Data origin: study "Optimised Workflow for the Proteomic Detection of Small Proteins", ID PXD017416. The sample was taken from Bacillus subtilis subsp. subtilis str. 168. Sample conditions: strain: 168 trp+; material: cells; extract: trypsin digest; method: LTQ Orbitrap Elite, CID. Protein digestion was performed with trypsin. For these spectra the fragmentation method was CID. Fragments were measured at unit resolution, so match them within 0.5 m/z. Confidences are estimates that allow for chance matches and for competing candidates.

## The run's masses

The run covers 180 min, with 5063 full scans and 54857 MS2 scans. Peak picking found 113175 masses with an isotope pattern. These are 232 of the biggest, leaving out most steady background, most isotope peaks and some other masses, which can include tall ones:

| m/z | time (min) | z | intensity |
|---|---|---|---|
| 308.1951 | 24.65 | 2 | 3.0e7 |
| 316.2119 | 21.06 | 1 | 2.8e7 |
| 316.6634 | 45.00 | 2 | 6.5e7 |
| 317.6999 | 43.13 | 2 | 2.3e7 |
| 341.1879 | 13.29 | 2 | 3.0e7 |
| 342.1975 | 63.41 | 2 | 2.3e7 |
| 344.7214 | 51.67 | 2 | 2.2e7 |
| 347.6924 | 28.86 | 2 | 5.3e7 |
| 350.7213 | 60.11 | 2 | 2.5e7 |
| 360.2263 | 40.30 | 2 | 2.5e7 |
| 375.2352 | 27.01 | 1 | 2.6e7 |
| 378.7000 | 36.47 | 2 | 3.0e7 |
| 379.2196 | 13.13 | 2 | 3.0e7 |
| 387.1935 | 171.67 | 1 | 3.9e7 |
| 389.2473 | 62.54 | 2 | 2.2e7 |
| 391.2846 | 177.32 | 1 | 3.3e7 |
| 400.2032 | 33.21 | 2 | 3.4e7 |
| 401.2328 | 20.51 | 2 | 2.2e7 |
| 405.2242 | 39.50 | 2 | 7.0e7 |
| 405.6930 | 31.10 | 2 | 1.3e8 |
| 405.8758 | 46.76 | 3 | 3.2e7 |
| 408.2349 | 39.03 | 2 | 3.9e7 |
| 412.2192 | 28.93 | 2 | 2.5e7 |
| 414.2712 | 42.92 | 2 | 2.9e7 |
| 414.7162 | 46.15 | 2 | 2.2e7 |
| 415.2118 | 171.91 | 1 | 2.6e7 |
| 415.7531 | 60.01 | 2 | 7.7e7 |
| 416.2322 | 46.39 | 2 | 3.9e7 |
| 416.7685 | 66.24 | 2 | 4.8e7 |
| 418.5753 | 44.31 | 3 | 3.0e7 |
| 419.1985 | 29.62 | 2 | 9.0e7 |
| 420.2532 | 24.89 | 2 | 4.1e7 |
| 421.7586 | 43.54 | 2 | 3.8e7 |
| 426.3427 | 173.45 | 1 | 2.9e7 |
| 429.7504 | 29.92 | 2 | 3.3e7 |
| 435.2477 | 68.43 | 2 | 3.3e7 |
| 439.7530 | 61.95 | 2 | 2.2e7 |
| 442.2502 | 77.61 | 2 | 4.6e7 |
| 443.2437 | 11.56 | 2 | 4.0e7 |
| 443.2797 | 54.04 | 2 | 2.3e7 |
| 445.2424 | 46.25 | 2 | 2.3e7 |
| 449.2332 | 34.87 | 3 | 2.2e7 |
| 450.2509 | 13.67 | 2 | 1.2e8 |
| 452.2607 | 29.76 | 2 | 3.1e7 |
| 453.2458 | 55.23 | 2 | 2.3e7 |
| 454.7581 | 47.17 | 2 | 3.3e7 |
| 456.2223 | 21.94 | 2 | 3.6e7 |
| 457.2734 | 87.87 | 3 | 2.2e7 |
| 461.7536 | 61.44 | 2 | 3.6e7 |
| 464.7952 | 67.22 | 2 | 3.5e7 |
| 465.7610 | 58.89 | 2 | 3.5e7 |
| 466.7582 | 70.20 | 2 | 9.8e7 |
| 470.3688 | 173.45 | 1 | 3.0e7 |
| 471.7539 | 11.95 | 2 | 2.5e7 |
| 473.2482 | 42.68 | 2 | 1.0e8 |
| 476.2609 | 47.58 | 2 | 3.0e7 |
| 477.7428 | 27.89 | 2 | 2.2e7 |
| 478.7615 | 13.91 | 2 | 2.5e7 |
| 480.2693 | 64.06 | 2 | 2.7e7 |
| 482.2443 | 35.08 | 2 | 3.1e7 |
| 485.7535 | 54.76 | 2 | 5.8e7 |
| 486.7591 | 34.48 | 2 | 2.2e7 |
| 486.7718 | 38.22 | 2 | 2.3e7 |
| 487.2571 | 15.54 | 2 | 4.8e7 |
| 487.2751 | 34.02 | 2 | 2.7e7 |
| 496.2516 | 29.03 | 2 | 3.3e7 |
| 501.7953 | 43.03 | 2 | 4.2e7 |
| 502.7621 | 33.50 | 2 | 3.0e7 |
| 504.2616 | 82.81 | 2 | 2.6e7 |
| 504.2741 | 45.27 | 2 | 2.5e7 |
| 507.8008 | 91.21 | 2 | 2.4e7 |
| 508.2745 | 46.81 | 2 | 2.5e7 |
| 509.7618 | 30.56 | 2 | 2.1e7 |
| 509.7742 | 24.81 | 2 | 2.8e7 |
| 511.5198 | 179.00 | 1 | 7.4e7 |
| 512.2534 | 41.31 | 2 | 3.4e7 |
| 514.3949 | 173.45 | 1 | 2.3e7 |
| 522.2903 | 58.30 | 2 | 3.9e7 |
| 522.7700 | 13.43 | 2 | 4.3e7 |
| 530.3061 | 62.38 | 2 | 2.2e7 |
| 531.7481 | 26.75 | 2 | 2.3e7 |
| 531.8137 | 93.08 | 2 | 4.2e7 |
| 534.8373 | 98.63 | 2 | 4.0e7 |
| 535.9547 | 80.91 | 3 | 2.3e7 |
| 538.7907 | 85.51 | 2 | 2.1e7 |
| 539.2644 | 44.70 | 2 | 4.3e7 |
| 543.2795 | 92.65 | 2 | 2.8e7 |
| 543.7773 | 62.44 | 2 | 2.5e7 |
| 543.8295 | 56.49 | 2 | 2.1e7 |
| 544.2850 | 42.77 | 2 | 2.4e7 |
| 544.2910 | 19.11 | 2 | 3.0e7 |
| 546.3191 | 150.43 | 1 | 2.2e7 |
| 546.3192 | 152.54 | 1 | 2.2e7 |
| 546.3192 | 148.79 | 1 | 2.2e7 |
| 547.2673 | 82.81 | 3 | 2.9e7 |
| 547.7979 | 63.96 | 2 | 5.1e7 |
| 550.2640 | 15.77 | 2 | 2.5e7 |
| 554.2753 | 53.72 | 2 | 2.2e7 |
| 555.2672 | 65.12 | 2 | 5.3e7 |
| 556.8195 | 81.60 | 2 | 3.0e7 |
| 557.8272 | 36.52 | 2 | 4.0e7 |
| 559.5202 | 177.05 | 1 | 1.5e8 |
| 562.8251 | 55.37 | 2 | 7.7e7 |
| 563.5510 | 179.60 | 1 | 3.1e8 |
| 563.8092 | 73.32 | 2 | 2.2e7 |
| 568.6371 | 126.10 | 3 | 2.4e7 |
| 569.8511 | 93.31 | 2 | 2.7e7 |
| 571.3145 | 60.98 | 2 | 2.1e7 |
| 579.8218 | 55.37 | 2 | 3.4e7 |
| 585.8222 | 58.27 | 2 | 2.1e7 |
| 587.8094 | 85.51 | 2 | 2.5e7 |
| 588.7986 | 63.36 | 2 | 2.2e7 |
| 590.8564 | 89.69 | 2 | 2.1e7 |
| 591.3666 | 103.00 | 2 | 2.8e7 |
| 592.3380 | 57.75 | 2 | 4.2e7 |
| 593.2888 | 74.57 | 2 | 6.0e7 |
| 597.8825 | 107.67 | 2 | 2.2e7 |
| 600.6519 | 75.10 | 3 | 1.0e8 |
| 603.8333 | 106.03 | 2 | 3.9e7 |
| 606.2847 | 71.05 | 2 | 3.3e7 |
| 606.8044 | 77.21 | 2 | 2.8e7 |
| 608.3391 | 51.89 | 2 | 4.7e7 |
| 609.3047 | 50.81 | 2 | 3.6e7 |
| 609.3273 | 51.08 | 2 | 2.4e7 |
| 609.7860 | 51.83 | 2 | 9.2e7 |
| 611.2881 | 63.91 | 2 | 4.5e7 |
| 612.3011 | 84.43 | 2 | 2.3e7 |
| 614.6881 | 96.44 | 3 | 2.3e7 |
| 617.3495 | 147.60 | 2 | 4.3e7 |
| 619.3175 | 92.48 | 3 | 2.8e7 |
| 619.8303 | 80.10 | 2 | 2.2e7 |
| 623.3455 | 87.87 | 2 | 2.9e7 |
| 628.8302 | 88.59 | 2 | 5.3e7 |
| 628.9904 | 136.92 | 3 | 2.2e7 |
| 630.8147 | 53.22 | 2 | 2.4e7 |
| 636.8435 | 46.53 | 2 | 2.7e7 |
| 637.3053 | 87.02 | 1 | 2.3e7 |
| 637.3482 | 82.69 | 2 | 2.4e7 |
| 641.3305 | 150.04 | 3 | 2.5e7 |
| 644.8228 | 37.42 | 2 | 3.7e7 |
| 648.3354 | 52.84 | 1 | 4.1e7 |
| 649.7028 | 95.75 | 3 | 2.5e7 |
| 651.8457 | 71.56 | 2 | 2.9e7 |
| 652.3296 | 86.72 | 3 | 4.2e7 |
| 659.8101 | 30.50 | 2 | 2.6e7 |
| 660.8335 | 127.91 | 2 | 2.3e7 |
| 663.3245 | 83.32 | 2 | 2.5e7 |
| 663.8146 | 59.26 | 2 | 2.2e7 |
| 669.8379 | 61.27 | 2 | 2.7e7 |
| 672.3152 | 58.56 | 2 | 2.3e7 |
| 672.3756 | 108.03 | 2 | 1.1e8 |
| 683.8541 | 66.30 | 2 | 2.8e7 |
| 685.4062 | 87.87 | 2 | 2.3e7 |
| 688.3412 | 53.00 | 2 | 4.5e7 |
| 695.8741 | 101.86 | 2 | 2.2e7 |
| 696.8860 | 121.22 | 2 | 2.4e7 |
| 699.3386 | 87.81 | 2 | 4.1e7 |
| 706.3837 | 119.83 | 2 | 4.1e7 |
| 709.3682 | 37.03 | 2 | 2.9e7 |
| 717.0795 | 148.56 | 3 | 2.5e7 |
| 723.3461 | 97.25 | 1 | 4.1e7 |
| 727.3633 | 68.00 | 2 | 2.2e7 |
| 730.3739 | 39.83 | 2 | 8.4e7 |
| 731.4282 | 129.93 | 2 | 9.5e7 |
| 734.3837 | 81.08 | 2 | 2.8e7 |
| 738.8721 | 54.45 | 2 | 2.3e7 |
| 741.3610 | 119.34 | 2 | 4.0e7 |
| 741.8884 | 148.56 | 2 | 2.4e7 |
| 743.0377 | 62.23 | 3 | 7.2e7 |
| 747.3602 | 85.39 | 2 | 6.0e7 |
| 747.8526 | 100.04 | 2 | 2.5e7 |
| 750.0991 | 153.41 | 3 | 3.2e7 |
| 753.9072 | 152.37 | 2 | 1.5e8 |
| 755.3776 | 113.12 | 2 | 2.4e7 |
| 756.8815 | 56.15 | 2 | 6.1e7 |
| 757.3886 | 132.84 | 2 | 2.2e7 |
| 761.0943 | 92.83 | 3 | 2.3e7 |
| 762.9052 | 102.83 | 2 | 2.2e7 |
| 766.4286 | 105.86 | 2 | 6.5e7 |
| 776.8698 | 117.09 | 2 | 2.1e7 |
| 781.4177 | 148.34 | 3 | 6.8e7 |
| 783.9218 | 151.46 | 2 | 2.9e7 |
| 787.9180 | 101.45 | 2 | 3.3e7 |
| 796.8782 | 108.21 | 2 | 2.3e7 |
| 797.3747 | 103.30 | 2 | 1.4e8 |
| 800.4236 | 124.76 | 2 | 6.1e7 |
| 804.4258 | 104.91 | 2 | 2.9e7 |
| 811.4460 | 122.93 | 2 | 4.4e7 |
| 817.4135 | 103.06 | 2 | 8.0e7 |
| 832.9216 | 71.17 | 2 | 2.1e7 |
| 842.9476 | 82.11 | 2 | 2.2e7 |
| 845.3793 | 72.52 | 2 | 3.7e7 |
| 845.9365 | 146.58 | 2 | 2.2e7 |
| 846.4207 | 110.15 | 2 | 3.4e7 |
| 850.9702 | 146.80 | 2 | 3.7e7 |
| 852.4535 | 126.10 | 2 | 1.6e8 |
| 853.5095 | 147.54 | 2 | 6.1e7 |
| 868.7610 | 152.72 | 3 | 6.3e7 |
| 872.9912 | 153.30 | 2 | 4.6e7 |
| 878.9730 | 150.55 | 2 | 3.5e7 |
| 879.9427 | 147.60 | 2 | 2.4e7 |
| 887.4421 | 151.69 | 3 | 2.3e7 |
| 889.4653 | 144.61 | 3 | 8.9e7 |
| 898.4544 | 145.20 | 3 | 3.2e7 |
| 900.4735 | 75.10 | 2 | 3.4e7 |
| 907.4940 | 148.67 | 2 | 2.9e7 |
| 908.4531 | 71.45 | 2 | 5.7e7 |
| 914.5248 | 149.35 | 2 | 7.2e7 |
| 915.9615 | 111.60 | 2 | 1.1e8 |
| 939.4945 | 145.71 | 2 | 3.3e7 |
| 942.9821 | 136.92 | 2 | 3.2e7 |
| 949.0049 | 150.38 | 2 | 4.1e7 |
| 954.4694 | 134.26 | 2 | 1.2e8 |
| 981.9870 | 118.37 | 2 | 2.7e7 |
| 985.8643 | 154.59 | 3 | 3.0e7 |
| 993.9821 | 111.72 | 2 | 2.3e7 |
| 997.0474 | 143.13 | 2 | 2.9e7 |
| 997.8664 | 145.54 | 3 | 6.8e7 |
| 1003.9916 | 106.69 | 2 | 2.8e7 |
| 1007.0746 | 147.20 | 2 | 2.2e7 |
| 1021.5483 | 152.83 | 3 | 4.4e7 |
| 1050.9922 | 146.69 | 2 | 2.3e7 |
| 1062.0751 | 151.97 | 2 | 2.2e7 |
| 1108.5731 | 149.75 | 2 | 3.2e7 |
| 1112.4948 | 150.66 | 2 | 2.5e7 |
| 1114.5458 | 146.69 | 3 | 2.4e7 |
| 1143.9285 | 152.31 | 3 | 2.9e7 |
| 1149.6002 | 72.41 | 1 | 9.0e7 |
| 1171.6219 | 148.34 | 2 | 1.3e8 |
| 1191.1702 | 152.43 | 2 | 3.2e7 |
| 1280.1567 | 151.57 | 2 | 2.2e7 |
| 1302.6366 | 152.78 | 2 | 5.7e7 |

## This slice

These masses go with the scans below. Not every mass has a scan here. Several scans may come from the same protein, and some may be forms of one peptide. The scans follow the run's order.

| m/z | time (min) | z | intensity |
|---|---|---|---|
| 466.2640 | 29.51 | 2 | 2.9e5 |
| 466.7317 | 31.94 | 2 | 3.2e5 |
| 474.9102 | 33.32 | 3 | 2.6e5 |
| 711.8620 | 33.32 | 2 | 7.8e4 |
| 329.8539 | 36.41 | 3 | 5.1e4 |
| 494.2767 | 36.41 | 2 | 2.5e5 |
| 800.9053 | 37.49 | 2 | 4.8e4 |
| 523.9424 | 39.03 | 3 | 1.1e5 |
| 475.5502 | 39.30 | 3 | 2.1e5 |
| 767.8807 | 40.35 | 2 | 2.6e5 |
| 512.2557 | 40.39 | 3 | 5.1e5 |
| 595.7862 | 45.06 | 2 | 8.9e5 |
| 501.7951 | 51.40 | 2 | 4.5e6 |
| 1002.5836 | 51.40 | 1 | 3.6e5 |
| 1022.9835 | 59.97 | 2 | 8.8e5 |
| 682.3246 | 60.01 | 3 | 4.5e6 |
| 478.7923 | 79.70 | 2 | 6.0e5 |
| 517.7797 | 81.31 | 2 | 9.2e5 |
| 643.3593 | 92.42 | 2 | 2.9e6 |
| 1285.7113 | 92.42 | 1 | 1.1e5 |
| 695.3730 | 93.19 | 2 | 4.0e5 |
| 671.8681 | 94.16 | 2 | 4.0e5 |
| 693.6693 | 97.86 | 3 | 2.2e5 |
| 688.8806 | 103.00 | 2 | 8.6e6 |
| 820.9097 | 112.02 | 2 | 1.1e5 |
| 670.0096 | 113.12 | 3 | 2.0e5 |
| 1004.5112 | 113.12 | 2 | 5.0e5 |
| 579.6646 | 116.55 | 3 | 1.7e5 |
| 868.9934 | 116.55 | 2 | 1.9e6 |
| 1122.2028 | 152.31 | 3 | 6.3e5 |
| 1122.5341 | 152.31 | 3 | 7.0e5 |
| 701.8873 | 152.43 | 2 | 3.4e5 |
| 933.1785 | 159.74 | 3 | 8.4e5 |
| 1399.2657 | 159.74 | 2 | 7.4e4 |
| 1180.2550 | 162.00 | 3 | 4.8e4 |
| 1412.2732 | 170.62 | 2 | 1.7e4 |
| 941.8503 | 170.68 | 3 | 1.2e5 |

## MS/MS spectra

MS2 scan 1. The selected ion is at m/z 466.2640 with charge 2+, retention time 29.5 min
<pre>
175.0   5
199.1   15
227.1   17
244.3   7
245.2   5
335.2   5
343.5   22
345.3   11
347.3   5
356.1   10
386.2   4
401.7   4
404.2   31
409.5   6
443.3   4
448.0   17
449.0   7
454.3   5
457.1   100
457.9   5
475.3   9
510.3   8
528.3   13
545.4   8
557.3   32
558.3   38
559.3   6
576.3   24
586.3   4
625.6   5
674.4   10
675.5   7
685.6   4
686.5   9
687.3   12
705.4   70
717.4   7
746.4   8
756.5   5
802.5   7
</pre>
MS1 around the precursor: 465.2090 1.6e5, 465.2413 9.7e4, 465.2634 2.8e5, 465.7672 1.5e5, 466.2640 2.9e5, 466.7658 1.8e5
Rank 1: LLETAGATR - 99%
Annotation:
* 175.0 = y1
* 347.3 = y3
* 404.2 = y4
* 475.3 = y5
* 576.3 = y6
* 705.4 = y7
* 227.1 = b2
* 356.1 = b3
* 528.3 = b5
* 386.2 = y4-18
* 687.3 = y7-18
* 510.3 = b5-18
* 199.1 = a2
* 557.3 = a6
* 457.1 = parent-18^2

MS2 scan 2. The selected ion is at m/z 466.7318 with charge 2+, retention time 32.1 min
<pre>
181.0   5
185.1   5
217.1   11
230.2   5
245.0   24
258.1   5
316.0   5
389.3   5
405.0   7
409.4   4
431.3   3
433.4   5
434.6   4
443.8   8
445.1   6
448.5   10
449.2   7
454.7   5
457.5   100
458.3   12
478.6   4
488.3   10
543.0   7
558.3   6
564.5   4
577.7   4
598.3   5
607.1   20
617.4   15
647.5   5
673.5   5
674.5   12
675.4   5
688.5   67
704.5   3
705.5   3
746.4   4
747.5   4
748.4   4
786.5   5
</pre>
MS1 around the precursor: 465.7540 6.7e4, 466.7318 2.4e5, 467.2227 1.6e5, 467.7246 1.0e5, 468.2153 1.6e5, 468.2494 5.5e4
Rank 1: DEAEVIEK - 99%
Annotation:
* 389.3 = y3
* 488.3 = y4
* 617.4 = y5
* 688.5 = y6
* 245.0 = b2
* 316.0 = b3
* 786.5 = b7
* 258.1 = y2-18
* 217.1 = a2
* 457.5 = parent-18^2

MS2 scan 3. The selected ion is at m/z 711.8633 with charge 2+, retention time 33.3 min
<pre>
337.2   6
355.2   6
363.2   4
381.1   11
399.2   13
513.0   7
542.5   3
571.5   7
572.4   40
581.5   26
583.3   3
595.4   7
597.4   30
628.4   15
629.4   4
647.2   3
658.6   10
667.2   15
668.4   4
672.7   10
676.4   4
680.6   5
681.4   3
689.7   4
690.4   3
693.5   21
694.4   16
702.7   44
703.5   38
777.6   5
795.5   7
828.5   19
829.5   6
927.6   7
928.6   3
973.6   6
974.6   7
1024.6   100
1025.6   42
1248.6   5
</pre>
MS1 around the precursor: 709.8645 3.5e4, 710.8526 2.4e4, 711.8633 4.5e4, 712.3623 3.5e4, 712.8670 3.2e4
Rank 1: C(cam)THPVLSGPAVER - 99%
Annotation:
* 571.5 = y5
* 628.4 = y6
* 828.5 = y8
* 927.6 = y9
* 1024.6 = y10
* 513.0 = y10^2
* 581.5 = y11^2
* 399.2 = b3
* 595.4 = b5
* 795.5 = b7
* 1248.6 = b12
* 572.4 = y11-18^2
* 381.1 = b3-18
* 690.4 = b6-18
* 777.6 = b7-18
* 702.7 = parent-18^2
* 629.4 = y6+i
* 829.5 = y8+i
* 928.6 = y9+i
* 1025.6 = y10+i

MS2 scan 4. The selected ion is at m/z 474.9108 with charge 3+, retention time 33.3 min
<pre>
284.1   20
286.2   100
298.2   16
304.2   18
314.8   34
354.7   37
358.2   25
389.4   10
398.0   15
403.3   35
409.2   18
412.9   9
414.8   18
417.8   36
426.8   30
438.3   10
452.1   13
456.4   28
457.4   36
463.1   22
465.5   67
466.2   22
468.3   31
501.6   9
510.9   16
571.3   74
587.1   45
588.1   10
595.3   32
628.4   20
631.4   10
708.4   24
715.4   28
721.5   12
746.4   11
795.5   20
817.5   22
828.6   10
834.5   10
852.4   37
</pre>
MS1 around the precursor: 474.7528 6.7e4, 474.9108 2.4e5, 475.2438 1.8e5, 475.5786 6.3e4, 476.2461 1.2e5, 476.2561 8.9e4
Same neutral mass as scan 3, in a different charge state and at about the same time. Shared peaks include scan 3's b5, b7, y5, y6 and y8.
Rank 1: C(cam)THPVLSGPAVER - 99%
Annotation:
* 304.2 = y2
* 403.3 = y3
* 571.3 = y5
* 628.4 = y6
* 314.8 = y6^2
* 715.4 = y7
* 358.2 = y7^2
* 828.6 = y8
* 414.8 = y8^2
* 595.3 = b5
* 298.2 = b5^2
* 708.4 = b6
* 354.7 = b6^2
* 795.5 = b7
* 852.4 = b8
* 426.8 = b8^2
* 510.9 = b10^2
* 389.4 = b7-18^2
* 417.8 = b8-18^2
* 466.2 = b9-18^2
* 286.2 = y5^2 or y2-18

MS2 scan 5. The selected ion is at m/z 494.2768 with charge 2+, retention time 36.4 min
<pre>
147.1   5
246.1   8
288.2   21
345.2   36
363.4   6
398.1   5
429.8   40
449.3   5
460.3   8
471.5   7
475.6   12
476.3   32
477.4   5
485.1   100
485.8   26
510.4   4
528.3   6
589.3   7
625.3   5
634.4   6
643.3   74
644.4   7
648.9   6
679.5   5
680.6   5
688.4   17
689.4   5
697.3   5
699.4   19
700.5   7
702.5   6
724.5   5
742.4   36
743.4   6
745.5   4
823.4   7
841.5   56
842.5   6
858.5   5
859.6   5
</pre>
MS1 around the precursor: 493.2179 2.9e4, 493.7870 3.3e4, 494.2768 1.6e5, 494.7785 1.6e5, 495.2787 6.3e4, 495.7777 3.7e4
Rank 1: ERIEDVVK - 99%
Annotation:
* 147.1 = y1
* 246.1 = y2
* 345.2 = y3
* 460.3 = y4
* 589.3 = y5
* 702.5 = y6
* 858.5 = y7
* 429.8 = y7^2
* 528.3 = b4
* 643.3 = b5
* 742.4 = b6
* 841.5 = b7
* 510.4 = b4-18
* 625.3 = b5-18
* 724.5 = b6-18
* 823.4 = b7-18
* 485.1 = parent-18^2
* 644.4 = b5+i
* 743.4 = b6+i
* 842.5 = b7+i

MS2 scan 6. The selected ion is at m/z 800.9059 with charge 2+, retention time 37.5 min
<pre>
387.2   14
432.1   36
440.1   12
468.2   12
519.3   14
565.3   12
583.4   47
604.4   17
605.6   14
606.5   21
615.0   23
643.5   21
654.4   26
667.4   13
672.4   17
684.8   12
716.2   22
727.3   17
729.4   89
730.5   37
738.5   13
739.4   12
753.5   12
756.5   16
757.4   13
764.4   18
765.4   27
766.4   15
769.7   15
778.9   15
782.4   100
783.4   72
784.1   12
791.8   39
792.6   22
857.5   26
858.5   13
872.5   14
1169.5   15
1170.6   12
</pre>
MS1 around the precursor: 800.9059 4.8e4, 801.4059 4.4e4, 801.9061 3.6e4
Rank 1: GLSDQNEKPISPGMK - 99%
Annotation:
* 432.1 = y4
* 519.3 = y5
* 729.4 = y7
* 857.5 = y8
* 672.4 = y12^2
* 872.5 = b8
* 1169.5 = b11
* 727.3 = b7-17
* 615.0 = y11^2 or b6
* 716.2 = y13^2 or a7
* 791.8 = parent-18^2
* 730.5 = y7+i
* 858.5 = y8+i
* 1170.6 = b11+i

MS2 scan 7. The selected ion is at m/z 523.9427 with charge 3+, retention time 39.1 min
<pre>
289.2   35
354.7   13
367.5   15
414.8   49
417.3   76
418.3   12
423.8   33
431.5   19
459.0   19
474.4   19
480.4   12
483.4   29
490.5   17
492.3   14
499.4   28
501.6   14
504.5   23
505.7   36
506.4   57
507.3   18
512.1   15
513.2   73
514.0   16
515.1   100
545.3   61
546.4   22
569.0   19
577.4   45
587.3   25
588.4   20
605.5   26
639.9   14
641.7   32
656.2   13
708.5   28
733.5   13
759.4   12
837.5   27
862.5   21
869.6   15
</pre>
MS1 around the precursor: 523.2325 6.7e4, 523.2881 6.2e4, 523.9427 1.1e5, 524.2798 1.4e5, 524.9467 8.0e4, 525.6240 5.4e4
Rank 1: IQHLIQEYQQGGR - 99%
Annotation:
* 289.2 = y3
* 417.3 = y4
* 545.3 = y5
* 708.5 = y6
* 354.7 = y6^2
* 837.5 = y7
* 483.4 = y8^2
* 492.3 = b4
* 605.5 = b5
* 733.5 = b6
* 367.5 = b6^2
* 862.5 = b7
* 513.2 = b8^2
* 577.4 = b9^2
* 641.7 = b10^2
* 504.5 = b8-18^2
* 474.4 = y8-18^2 or b4-18
* 418.3 = y4+i
* 546.4 = y5+i

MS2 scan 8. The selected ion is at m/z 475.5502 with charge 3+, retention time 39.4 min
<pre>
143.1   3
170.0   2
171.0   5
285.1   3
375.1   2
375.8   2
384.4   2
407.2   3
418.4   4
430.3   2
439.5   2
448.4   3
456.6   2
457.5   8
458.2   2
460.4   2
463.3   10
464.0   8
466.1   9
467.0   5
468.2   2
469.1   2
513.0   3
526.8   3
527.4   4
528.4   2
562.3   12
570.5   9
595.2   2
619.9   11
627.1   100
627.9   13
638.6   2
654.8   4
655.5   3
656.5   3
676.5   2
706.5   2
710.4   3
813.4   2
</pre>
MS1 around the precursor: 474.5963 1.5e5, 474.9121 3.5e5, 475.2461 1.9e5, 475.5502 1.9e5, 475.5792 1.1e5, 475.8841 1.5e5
Rank 1: WDAVDKDESTMK - 90%
Annotation:
* 466.1 = y4
* 710.4 = y6
* 526.8 = y9^2
* 562.3 = y10^2
* 619.9 = y11^2
* 813.4 = b7-17

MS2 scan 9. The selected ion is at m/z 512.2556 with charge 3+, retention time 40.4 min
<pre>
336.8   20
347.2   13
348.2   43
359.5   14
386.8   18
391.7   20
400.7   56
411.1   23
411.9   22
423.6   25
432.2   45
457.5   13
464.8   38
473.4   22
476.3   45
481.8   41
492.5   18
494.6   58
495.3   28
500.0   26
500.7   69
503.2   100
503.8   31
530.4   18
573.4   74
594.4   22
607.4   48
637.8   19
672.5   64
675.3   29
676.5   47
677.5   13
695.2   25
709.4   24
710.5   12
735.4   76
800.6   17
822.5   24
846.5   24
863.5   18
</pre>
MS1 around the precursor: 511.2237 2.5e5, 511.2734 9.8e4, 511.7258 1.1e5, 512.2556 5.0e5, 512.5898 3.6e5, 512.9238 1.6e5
Rank 1: DKESIVQQMQSNK - 99%
Annotation:
* 348.2 = y3
* 476.3 = y4
* 607.4 = y5
* 735.4 = y6
* 863.5 = y7
* 432.2 = y7^2
* 481.8 = y8^2
* 573.4 = b5
* 672.5 = b6
* 336.8 = b6^2
* 800.6 = b7
* 400.7 = b7^2
* 464.8 = b8^2
* 530.4 = b9^2
* 594.4 = b10^2

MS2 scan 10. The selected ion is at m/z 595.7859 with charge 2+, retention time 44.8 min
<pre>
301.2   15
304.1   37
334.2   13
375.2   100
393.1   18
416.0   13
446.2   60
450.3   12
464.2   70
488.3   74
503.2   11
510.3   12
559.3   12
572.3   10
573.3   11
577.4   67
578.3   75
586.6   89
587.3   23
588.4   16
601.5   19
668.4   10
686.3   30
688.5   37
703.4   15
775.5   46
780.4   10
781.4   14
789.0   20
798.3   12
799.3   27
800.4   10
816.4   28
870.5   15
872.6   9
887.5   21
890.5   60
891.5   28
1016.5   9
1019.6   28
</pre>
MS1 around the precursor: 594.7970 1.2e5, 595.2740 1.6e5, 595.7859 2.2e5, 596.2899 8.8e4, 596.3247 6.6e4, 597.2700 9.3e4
Rank 1: GNEDSSLLAER - 99%
Annotation:
* 304.1 = y2
* 375.2 = y3
* 488.3 = y4
* 601.5 = y5
* 688.5 = y6
* 775.5 = y7
* 890.5 = y8
* 446.2 = y8^2
* 1019.6 = y9
* 510.3 = y9^2
* 301.2 = b3
* 416.0 = b4
* 503.2 = b5
* 703.4 = b7
* 816.4 = b8
* 887.5 = b9
* 1016.5 = b10
* 572.3 = b6-18
* 573.3 = b6-17
* 686.3 = b7-17
* 798.3 = b8-18
* 799.3 = b8-17
* 870.5 = b9-17
* 586.6 = parent-18^2
* 800.4 = b8-17+i
* 891.5 = y8+i

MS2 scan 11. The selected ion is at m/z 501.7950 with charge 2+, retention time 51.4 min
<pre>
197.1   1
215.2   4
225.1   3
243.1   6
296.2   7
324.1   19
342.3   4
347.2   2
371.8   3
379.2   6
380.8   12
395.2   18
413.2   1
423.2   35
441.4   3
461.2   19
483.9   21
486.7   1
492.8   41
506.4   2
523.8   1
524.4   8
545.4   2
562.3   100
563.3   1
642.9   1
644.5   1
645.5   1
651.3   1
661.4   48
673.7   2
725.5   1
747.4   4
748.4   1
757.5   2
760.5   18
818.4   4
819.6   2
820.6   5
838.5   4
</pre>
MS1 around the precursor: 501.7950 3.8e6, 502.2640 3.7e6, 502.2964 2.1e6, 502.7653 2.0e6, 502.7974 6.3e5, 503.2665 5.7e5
Rank 1: ELVVTNSIK - 99%
Annotation:
* 347.2 = y3
* 461.2 = y4
* 562.3 = y5
* 661.4 = y6
* 760.5 = y7
* 380.8 = y7^2
* 342.3 = b3
* 441.4 = b4
* 545.4 = y5-17
* 371.8 = y7-18^2
* 225.1 = b2-18
* 324.1 = b3-18
* 423.2 = b4-18
* 524.4 = b5-18
* 838.5 = b8-18
* 215.2 = a2
* 492.8 = parent-18^2
* 563.3 = y5+i

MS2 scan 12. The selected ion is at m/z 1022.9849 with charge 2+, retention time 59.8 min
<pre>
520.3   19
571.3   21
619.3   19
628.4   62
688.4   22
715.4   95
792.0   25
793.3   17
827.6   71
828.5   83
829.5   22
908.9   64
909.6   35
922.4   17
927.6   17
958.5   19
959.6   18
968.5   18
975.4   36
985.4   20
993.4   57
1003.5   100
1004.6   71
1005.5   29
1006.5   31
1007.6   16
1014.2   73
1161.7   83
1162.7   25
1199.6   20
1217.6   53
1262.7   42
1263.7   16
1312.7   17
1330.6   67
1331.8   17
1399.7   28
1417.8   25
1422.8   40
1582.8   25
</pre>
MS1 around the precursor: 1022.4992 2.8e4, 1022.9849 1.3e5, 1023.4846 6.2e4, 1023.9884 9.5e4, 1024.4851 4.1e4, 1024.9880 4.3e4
Relative to scan 3, this peptide measures about 622.24 Da heavier. Shared peaks include that scan's y5, y6, y8 and y9. Moved by the same mass: scan 3's b5 to 1217.6 (b10 here), b7 to 1417.8 (b12 here).
Rank 1: EVYAC(cam)C(cam)THPVLSGPAVER - 99%
Annotation:
* 571.3 = y5
* 628.4 = y6
* 715.4 = y7
* 828.5 = y8
* 927.6 = y9
* 1161.7 = y11
* 1262.7 = y12
* 1422.8 = y13
* 1582.8 = y14
* 792.0 = y14^2
* 827.6 = y15^2
* 908.9 = y16^2
* 958.5 = y17^2
* 1217.6 = b10
* 1330.6 = b11
* 1417.8 = b12
* 1003.5 = b8-18
* 1199.6 = b10-18
* 1312.7 = b11-18
* 1399.7 = b12-18
* 993.4 = a8
* 1014.2 = parent-18^2
* 829.5 = y8+i
* 1004.6 = b8-18+i
* 1162.7 = y11+i
* 1263.7 = y12+i
* 1331.8 = b11+i

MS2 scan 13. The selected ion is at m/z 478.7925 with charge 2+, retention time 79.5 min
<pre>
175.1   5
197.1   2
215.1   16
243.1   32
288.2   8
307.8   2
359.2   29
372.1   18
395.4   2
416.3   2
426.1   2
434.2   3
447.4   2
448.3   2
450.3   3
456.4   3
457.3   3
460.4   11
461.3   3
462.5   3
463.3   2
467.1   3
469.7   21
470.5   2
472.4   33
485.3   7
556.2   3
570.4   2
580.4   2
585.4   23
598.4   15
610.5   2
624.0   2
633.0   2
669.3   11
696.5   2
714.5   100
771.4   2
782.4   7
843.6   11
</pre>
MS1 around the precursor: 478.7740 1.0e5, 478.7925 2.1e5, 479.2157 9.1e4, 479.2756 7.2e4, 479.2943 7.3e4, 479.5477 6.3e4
Rank 1: IEELIAIR - 99%
Annotation:
* 175.1 = y1
* 288.2 = y2
* 359.2 = y3
* 472.4 = y4
* 585.4 = y5
* 714.5 = y6
* 843.6 = y7
* 243.1 = b2
* 372.1 = b3
* 485.3 = b4
* 598.4 = b5
* 669.3 = b6
* 782.4 = b7
* 467.1 = b4-18
* 215.1 = a2
* 457.3 = a4
* 570.4 = a5
* 469.7 = parent-18^2

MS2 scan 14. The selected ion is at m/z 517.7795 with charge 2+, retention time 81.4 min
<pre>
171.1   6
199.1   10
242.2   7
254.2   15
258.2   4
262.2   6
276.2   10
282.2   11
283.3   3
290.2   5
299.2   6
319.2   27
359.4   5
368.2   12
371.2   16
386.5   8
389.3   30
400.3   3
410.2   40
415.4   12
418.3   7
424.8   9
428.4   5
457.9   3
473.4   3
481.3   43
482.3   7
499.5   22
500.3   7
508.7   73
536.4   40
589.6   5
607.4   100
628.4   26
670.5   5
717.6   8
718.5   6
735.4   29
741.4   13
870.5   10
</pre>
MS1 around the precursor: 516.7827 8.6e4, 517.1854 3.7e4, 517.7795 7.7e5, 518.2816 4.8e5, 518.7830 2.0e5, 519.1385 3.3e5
Rank 1: EGIQAFLEK - 99%
Annotation:
* 276.2 = y2
* 389.3 = y3
* 536.4 = y4
* 607.4 = y5
* 735.4 = y6
* 368.2 = y6^2
* 424.8 = y7^2
* 428.4 = b4
* 258.2 = y2-18
* 371.2 = y3-18
* 359.4 = y6-18^2
* 282.2 = b3-18
* 410.2 = b4-18
* 481.3 = b5-18
* 628.4 = b6-18
* 741.4 = b7-18
* 870.5 = b8-18
* 400.3 = a4
* 508.7 = parent-18^2

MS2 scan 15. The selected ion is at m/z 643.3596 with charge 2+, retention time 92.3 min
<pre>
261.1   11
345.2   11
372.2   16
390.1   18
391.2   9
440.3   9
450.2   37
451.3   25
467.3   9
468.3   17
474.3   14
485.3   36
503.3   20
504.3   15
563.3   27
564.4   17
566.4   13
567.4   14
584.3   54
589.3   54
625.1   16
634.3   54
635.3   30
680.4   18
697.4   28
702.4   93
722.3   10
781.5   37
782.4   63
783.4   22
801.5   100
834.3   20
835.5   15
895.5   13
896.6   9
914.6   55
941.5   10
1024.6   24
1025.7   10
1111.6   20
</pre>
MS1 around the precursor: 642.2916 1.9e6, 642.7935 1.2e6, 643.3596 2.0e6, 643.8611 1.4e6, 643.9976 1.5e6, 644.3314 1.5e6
Rank 1: GSNLLVLDEGIR - 99%
Annotation:
* 345.2 = y3
* 474.3 = y4
* 589.3 = y5
* 702.4 = y6
* 801.5 = y7
* 914.6 = y8
* 372.2 = b4
* 485.3 = b5
* 584.3 = b6
* 697.4 = b7
* 941.5 = b9
* 1111.6 = b11
* 467.3 = b5-18
* 468.3 = b5-17
* 566.4 = b6-18
* 567.4 = b6-17
* 680.4 = b7-17
* 634.3 = parent-18^2

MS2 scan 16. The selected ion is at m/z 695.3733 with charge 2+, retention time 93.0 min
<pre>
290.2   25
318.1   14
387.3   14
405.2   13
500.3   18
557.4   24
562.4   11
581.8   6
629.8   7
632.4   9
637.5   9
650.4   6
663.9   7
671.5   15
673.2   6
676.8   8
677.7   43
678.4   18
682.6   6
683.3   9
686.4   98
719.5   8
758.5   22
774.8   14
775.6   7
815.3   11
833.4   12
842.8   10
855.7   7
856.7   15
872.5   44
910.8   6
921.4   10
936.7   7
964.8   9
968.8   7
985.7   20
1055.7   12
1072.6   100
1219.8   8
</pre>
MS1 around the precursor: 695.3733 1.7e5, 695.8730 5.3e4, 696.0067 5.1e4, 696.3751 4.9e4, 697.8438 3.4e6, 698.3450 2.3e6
Rank 1: (cam)-IFSLNSNPELAK - 85%; or anything else - 15%
Annotation:
* 557.4 = y5
* 671.5 = y6
* 758.5 = y7
* 872.5 = y8
* 985.7 = y9
* 1072.6 = y10
* 1219.8 = y11
* 405.2 = b3
* 632.4 = b5
* 719.5 = b6
* 833.4 = b7
* 1055.7 = y10-17
* 387.3 = b3-18
* 500.3 = b4-18
* 290.2 = a2
* 686.4 = parent-18^2

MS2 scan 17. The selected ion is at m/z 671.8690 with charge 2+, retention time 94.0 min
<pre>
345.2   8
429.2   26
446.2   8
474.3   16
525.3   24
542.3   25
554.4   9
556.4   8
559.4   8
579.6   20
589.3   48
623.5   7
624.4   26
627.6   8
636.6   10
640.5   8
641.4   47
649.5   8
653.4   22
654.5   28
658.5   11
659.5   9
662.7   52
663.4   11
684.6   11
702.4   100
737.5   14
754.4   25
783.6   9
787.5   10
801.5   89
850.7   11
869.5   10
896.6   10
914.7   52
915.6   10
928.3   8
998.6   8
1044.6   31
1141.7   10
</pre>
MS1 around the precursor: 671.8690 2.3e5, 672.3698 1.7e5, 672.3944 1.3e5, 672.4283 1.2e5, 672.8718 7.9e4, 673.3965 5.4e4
Against scan 15, the neutral mass is about 57.02 Da heavier. Recurring here: that scan's y3, y4, y5, y6, y7 and y8. Shifted by that mass: scan 15's b4 to 429.2, b5 to 542.3, b6 to 641.4, b7 to 754.4, b9 to 998.6.
Rank 1: (cam)-GSNLLVLDEGIR - 65%; or anything else - 35%
Annotation:
* 345.2 = y3
* 474.3 = y4
* 589.3 = y5
* 702.4 = y6
* 801.5 = y7
* 914.7 = y8
* 1141.7 = y10
* 429.2 = b4
* 542.3 = b5
* 641.4 = b6
* 754.4 = b7
* 869.5 = b8
* 998.6 = b9
* 896.6 = y8-18
* 525.3 = b5-17
* 623.5 = b6-18
* 624.4 = b6-17
* 737.5 = b7-17
* 662.7 = parent-18^2
* 915.6 = y8+i

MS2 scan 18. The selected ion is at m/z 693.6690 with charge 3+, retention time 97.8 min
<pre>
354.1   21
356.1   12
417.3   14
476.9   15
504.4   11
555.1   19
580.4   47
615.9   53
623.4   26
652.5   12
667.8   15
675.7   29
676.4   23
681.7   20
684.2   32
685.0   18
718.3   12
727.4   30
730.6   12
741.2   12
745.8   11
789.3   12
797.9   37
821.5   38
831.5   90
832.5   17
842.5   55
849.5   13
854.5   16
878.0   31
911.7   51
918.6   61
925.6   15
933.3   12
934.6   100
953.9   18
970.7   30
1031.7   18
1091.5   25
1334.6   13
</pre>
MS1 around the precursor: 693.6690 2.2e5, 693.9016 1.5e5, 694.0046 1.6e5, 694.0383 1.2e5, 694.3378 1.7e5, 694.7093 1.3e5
Rank 1: EQNLNHLPYQDFYEIR - 99%
Annotation:
* 417.3 = y3
* 580.4 = y4
* 727.4 = y5
* 842.5 = y6
* 970.7 = y7
* 615.9 = y9^2
* 741.2 = y11^2
* 797.9 = y12^2
* 854.5 = y13^2
* 911.7 = y14^2
* 849.5 = b7
* 354.1 = b3-18
* 718.3 = b6-18
* 1091.5 = b9-18
* 667.8 = b11-18^2

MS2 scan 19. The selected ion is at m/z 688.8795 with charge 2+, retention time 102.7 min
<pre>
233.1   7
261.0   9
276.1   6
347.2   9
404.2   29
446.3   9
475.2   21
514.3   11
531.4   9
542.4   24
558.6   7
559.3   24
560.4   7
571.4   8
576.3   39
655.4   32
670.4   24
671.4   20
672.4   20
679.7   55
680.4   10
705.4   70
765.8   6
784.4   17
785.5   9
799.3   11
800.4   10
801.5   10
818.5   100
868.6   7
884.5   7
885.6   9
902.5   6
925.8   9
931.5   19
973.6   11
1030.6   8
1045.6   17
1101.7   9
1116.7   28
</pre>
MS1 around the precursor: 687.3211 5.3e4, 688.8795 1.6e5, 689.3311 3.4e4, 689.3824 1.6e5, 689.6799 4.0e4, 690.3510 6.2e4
Against scan 1, this peptide measures about 445.23 Da heavier. The peaks in common include that scan's y3, y4, y5, y6 and y7. Shifted by that mass: that scan's b2 to 672.4 (b6 here), b5 to 973.6 (b9 here).
Rank 1: LFANLLETAGATR - 99%
Annotation:
* 276.1 = y2
* 347.2 = y3
* 404.2 = y4
* 475.2 = y5
* 576.3 = y6
* 705.4 = y7
* 818.5 = y8
* 931.5 = y9
* 1045.6 = y10
* 1116.7 = y11
* 261.0 = b2
* 446.3 = b4
* 559.3 = b5
* 672.4 = b6
* 902.5 = b8
* 973.6 = b9
* 1030.6 = b10
* 1101.7 = b11
* 514.3 = y10-18^2
* 542.4 = b5-17
* 655.4 = b6-17
* 784.4 = b7-17
* 884.5 = b8-18
* 885.6 = b8-17
* 233.1 = a2
* 531.4 = a5
* 679.7 = parent-18^2
* 560.4 = b5+i
* 785.5 = b7-17+i

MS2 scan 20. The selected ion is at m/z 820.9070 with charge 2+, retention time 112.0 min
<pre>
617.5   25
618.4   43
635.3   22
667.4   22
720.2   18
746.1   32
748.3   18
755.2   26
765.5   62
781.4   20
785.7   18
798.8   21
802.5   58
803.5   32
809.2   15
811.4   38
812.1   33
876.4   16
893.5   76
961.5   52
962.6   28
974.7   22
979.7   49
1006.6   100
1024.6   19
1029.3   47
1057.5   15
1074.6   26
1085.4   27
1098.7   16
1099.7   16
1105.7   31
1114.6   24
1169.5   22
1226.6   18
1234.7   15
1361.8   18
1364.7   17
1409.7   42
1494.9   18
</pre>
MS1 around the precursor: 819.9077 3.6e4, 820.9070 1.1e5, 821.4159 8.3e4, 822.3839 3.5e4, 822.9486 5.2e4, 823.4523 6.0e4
Rank 1: YNEEVIQFC(cam)LIGR - 99%
Annotation:
* 618.4 = y5
* 765.5 = y6
* 893.5 = y7
* 1006.6 = y8
* 1105.7 = y9
* 1234.7 = y10
* 635.3 = b5
* 748.3 = b6
* 876.4 = b7
* 1409.7 = b11
* 812.1 = parent-18^2

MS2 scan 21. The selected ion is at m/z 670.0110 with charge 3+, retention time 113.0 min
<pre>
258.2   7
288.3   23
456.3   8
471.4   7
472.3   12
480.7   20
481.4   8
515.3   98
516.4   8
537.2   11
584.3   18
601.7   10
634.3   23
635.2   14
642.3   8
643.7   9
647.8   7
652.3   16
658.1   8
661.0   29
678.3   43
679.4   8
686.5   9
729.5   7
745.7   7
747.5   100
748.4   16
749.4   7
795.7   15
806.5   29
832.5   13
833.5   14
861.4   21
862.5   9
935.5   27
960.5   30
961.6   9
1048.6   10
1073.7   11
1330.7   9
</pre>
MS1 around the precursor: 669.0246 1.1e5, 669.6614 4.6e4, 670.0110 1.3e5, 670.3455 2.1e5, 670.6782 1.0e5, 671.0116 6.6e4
Rank 1: TQQYLLNVLEQYPQDR - 99%
Annotation:
* 515.3 = y4
* 258.2 = y4^2
* 678.3 = y5
* 806.5 = y6
* 935.5 = y7
* 1048.6 = y8
* 634.3 = b5
* 861.4 = b7
* 960.5 = b8
* 480.7 = b8^2
* 1073.7 = b9
* 537.2 = b9^2
* 601.7 = b10^2
* 1330.7 = b11
* 729.5 = b6-18
* 833.5 = a7
* 747.5 = b6 or b12^2
* 516.4 = y4+i
* 679.4 = y5+i
* 862.5 = b7+i
* 961.6 = b8+i

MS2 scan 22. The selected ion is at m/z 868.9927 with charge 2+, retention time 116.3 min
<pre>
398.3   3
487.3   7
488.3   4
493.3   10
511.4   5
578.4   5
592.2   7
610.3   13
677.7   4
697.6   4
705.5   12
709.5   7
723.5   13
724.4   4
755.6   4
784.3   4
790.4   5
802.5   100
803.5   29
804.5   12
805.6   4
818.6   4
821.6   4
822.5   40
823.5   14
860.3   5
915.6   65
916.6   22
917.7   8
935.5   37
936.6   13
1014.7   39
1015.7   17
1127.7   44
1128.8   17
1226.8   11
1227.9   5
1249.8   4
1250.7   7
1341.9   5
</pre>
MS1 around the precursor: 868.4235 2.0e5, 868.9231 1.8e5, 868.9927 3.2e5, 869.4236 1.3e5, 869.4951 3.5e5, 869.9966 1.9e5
Rank 1: IGGPADVLVIPSSVDAVK - 99%
Annotation:
* 802.5 = y8
* 915.6 = y9
* 1014.7 = y10
* 1127.7 = y11
* 1226.8 = y12
* 1341.9 = y13
* 755.6 = y15^2
* 511.4 = b6
* 610.3 = b7
* 723.5 = b8
* 822.5 = b9
* 935.5 = b10
* 493.3 = b6-18
* 592.2 = b7-18
* 705.5 = y7 or b8-18
* 724.4 = b8+i
* 803.5 = y8+i
* 823.5 = b9+i
* 916.6 = y9+i
* 936.6 = b10+i
* 1015.7 = y10+i
* 1128.8 = y11+i
* 1227.9 = y12+i

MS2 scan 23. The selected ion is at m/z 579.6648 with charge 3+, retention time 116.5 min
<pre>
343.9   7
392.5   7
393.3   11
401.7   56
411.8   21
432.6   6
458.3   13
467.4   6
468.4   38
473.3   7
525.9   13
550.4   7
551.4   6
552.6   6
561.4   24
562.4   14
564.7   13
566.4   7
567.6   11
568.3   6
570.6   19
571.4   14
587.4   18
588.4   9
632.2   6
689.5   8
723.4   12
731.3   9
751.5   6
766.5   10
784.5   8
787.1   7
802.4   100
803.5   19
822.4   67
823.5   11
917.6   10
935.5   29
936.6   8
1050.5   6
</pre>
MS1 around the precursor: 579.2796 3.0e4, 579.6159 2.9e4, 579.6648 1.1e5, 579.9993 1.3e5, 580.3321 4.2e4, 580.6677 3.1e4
Same neutral mass as scan 22, at another charge and at about the same time. Shared peaks include that scan's b8, b9, b10 and y8.
Rank 1: IGGPADVLVIPSSVDAVK - 90%
Annotation:
* 802.4 = y8
* 401.7 = y8^2
* 458.3 = y9^2
* 564.7 = y11^2
* 723.4 = b8
* 822.4 = b9
* 411.8 = b9^2
* 935.5 = b10
* 468.4 = b10^2
* 917.6 = b10-18
* 787.1 = b17-18^2
* 803.5 = y8+i
* 823.5 = b9+i
* 936.6 = b10+i

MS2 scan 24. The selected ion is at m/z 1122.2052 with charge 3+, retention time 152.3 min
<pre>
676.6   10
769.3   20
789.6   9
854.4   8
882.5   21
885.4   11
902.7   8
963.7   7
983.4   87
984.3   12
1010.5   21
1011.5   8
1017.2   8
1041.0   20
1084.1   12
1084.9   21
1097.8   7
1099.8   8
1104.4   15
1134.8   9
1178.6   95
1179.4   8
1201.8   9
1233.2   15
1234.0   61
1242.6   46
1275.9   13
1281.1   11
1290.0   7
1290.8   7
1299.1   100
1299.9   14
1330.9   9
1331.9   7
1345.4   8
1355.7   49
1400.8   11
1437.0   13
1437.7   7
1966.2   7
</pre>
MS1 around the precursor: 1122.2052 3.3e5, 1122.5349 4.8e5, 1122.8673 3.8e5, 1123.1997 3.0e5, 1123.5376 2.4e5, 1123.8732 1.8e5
Rank 1: GC(cam)DC(cam)YIIQSTSDPVNEHIMELLIMVDALK - 90%
Annotation:
* 676.6 = y6
* 789.6 = y7
* 902.7 = y8
* 1275.9 = y11
* 885.4 = y15^2
* 983.4 = y17^2
* 1041.0 = y18^2
* 1084.1 = y19^2
* 1134.8 = y20^2
* 1178.6 = y21^2
* 1242.6 = y22^2
* 1299.1 = y23^2
* 1437.0 = y25^2
* 769.3 = b6
* 882.5 = b7
* 1010.5 = b8
* 1400.8 = b12
* 1345.4 = b23^2
* 1233.2 = y22-18^2
* 1290.0 = y23-18^2
* 854.4 = a7
* 1011.5 = b8+i

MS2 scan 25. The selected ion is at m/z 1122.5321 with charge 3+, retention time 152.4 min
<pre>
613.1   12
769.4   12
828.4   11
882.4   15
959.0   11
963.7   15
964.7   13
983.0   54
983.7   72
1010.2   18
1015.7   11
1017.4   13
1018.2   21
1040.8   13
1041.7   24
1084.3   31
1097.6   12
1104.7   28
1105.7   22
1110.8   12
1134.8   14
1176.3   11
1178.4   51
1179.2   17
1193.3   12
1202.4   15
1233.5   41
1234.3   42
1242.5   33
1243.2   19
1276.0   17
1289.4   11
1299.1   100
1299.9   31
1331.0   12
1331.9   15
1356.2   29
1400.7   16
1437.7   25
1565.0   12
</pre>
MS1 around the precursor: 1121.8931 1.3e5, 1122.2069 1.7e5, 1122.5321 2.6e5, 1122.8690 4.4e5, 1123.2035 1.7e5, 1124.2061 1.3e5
Compared with scan 24, this peptide measures about 0.98 Da heavier. Recurring here: scan 24's b6, b7, b12, y11, y17^2, y21^2, y22^2 and y23^2.
Rank 1: GC(cam)DC(cam)YIIQSTSDPVN(deam)EHIMELLIMVDALK - 65%; or anything else - 35%
Annotation:
* 1015.7 = y9
* 1276.0 = y11
* 828.4 = y14^2
* 983.7 = y17^2
* 1178.4 = y21^2
* 1242.5 = y22^2
* 1299.1 = y23^2
* 1356.2 = y24^2
* 1437.7 = y25^2
* 769.4 = b6
* 882.4 = b7
* 1097.6 = b9
* 1400.7 = b12
* 1176.3 = b20^2
* 1289.4 = b22^2

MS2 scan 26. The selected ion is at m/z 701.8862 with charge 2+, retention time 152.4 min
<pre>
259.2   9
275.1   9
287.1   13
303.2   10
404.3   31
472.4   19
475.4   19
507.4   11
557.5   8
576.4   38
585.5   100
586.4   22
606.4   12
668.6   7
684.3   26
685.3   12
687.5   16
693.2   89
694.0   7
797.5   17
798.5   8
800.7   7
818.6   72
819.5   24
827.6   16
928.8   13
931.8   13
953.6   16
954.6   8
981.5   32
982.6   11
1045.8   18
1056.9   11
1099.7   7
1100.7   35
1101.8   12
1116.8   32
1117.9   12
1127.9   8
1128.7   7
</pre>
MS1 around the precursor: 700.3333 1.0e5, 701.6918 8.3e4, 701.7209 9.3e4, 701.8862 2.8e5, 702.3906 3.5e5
Relative to scan 19, the neutral mass is about 26.01 Da heavier. The peaks in common include scan 19's y4, y5, y6, y8, y9, y10 and y11. Shifted by that mass: that scan's b2 to 287.1, b4 to 472.4, b5 to 585.5, b11 to 1127.9.
Rank 1: (+26)-LFANLLETAGATR - 90%
Annotation:
* 404.3 = y4
* 475.4 = y5
* 576.4 = y6
* 818.6 = y8
* 931.8 = y9
* 1045.8 = y10
* 1116.8 = y11
* 287.1 = b2
* 472.4 = b4
* 585.5 = b5
* 827.6 = b7
* 1127.9 = b11
* 687.5 = y7-18
* 800.7 = y8-18
* 557.5 = a5
* 259.2 = a2 or y2-17
* 693.2 = parent-18^2
* 586.4 = b5+i
* 819.5 = y8+i
* 1117.9 = y11+i
* 1128.7 = b11+i

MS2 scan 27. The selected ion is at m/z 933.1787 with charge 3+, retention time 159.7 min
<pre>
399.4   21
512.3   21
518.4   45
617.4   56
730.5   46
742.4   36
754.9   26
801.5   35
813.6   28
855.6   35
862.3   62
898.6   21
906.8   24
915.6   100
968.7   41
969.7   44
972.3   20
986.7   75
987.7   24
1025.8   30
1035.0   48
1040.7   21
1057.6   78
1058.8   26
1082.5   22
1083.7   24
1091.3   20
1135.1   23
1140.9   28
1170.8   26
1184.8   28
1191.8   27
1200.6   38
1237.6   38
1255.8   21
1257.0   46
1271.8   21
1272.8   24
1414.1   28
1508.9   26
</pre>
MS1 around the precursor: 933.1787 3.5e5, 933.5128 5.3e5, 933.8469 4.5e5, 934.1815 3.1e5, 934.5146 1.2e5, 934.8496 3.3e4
Rank 1: TAILIDDIIDTAGTITLAANALVENGAK - 99%
Annotation:
* 518.4 = y5
* 617.4 = y6
* 730.5 = y7
* 801.5 = y8
* 915.6 = y9
* 986.7 = y10
* 1057.6 = y11
* 1170.8 = y12
* 1271.8 = y13
* 972.3 = y20^2
* 1200.6 = y24^2
* 1257.0 = y25^2
* 399.4 = b4
* 512.3 = b5
* 742.4 = b7
* 855.6 = b8
* 968.7 = b9
* 1083.7 = b10
* 1184.8 = b11
* 1255.8 = b12
* 1035.0 = b21^2
* 1091.3 = b22^2
* 1140.9 = b23^2
* 898.6 = y9-17
* 1040.7 = y11-17
* 1508.9 = b15-18
* 862.3 = b17-18^2
* 1025.8 = b21-18^2
* 906.8 = b18^2 or y19-18^2
* 987.7 = y10+i
* 1058.8 = y11+i

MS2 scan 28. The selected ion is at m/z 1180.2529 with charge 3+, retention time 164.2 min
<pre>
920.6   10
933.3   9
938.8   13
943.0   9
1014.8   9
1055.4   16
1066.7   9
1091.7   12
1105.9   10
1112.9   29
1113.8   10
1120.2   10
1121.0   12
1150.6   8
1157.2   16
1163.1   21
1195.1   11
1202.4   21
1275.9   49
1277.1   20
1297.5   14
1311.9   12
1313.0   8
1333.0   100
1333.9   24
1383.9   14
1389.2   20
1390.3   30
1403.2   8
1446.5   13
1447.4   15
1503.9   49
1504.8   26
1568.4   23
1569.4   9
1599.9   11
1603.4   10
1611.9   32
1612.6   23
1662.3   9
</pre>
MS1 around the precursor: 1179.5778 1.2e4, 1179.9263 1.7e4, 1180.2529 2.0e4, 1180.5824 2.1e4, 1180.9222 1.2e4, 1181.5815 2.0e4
Rank 1: no confident match

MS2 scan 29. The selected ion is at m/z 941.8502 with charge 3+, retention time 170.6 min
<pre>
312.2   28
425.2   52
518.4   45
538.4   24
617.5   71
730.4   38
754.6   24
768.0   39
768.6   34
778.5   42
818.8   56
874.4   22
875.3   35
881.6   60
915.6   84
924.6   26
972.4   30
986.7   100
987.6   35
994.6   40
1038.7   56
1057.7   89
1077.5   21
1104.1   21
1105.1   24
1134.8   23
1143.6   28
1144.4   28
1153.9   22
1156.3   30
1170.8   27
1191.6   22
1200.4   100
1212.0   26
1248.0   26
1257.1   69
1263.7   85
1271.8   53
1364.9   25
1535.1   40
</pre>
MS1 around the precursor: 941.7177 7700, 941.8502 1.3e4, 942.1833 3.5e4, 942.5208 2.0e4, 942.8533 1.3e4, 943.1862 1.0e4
Compared with scan 27, this peptide measures about 26.01 Da heavier. Shared peaks include scan 27's y9, y10, y11, y12, y13, y20^2, y24^2 and y25^2. Moved by the same mass: that scan's b4 to 425.2, b5 to 538.4, b7 to 768.6, b8 to 881.6, b9 to 994.6.
Rank 1: (+26)-TAILIDDIIDTAGTITLAANALVENGAK - 90%
Annotation:
* 518.4 = y5
* 617.5 = y6
* 730.4 = y7
* 915.6 = y9
* 986.7 = y10
* 1057.7 = y11
* 1170.8 = y12
* 1271.8 = y13
* 972.4 = y20^2
* 1143.6 = y23^2
* 1200.4 = y24^2
* 1257.1 = y25^2
* 312.2 = b3
* 425.2 = b4
* 538.4 = b5
* 768.6 = b7
* 881.6 = b8
* 994.6 = b9
* 1104.1 = b22^2
* 1153.9 = b23^2
* 1134.8 = y23-18^2
* 1248.0 = y25-18^2
* 1263.7 = b12-18
* 768.0 = b15-18^2
* 818.8 = b16-18^2
* 875.3 = b17-18^2
* 1038.7 = b21-18^2
* 1077.5 = y22-18^2 or y22-17^2
* 987.6 = y10+i

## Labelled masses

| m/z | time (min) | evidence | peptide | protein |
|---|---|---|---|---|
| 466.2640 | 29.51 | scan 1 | LLETAGATR | prs |
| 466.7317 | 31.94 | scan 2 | DEAEVIEK | fadB |
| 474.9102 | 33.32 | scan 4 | C(cam)THPVLSGPAVER | prs |
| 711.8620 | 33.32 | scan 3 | C(cam)THPVLSGPAVER | prs |
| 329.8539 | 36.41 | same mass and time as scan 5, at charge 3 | ERIEDVVK | ykuR |
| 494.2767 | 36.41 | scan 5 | ERIEDVVK | ykuR |
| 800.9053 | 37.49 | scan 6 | GLSDQNEKPISPGMK | ywlC |
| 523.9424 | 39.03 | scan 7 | IQHLIQEYQQGGR | ywlC |
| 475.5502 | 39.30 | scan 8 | WDAVDKDESTMK | der |
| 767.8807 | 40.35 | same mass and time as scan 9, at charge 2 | DKESIVQQMQSNK | murB |
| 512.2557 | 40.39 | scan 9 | DKESIVQQMQSNK | murB |
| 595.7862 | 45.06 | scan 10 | GNEDSSLLAER | fadB |
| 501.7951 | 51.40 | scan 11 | ELVVTNSIK | prs |
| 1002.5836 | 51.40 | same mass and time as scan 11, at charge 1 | ELVVTNSIK | prs |
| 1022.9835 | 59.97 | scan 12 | EVYAC(cam)C(cam)THPVLSGPAVER | prs |
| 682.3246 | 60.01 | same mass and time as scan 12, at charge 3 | EVYAC(cam)C(cam)THPVLSGPAVER | prs |
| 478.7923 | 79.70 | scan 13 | IEELIAIR | ykuR |
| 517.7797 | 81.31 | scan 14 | EGIQAFLEK | fadB |
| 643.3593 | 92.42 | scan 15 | GSNLLVLDEGIR | murB |
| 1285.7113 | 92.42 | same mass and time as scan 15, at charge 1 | GSNLLVLDEGIR | murB |
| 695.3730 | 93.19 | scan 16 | (cam)-IFSLNSNPELAK | prs |
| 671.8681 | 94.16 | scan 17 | (cam)-GSNLLVLDEGIR (uncertain) | murB, if the peptide is right |
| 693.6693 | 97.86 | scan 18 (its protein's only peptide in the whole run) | EQNLNHLPYQDFYEIR | mtnX (rests on one peptide) |
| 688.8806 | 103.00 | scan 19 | LFANLLETAGATR | prs |
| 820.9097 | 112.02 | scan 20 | YNEEVIQFC(cam)LIGR | der |
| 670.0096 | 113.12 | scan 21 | TQQYLLNVLEQYPQDR | ykuR |
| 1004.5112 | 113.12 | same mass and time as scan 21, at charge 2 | TQQYLLNVLEQYPQDR | ykuR |
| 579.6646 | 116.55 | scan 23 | IGGPADVLVIPSSVDAVK | murB |
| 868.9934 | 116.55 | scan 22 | IGGPADVLVIPSSVDAVK | murB |
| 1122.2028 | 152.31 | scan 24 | GC(cam)DC(cam)YIIQSTSDPVNEHIMELLIMVDALK | prs |
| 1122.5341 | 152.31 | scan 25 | GC(cam)DC(cam)YIIQSTSDPVN(deam)EHIMELLIMVDALK (uncertain) | prs, if the peptide is right |
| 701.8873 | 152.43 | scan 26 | (+26)-LFANLLETAGATR | prs |
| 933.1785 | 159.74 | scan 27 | TAILIDDIIDTAGTITLAANALVENGAK | prs |
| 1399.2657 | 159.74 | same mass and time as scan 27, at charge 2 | TAILIDDIIDTAGTITLAANALVENGAK | prs |
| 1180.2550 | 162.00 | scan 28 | no label | - |
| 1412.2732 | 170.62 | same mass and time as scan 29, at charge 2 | (+26)-TAILIDDIIDTAGTITLAANALVENGAK | prs |
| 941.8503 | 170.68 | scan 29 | (+26)-TAILIDDIIDTAGTITLAANALVENGAK | prs |

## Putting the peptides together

- Scans 1, 3, 4, 11, 12, 16, 19, 24, 26, 27 and 29: 8 peptides of Ribose-phosphate pyrophosphokinase (prs, P14193). These scans cover residues 12-23, 56-84, 117-129, 219-264 and 272-280 of its 317 residues. Scan 25 may belong here too.
- Scans 2, 10 and 14: 3 peptides of Probable enoyl-CoA hydratase (fadB, P94549). These scans cover residues 72-82, 182-189 and 242-250 of its 258 residues.
- Scans 5, 13 and 21: 3 peptides of N-acetyldiaminopimelate deacetylase (ykuR, O34916). These scans cover residues 3-10, 26-41 and 262-269 of its 374 residues.
- Scans 6 and 7: 2 peptides of Threonylcarbamoyl-AMP synthase (ywlC, P39153). These scans cover residues 222-236 and 256-268 of its 346 residues.
- Scans 8 and 20: 2 peptides of GTPase Der (der, P50743). These scans cover residues 171-183 and 296-307 of its 436 residues.
- Scans 9, 15, 22 and 23: 3 peptides of UDP-N-acetylenolpyruvoylglucosamine reductase (murB, P18579). These scans cover residues 30-47, 66-77 and 197-209 of its 303 residues. Scan 17 may belong here too.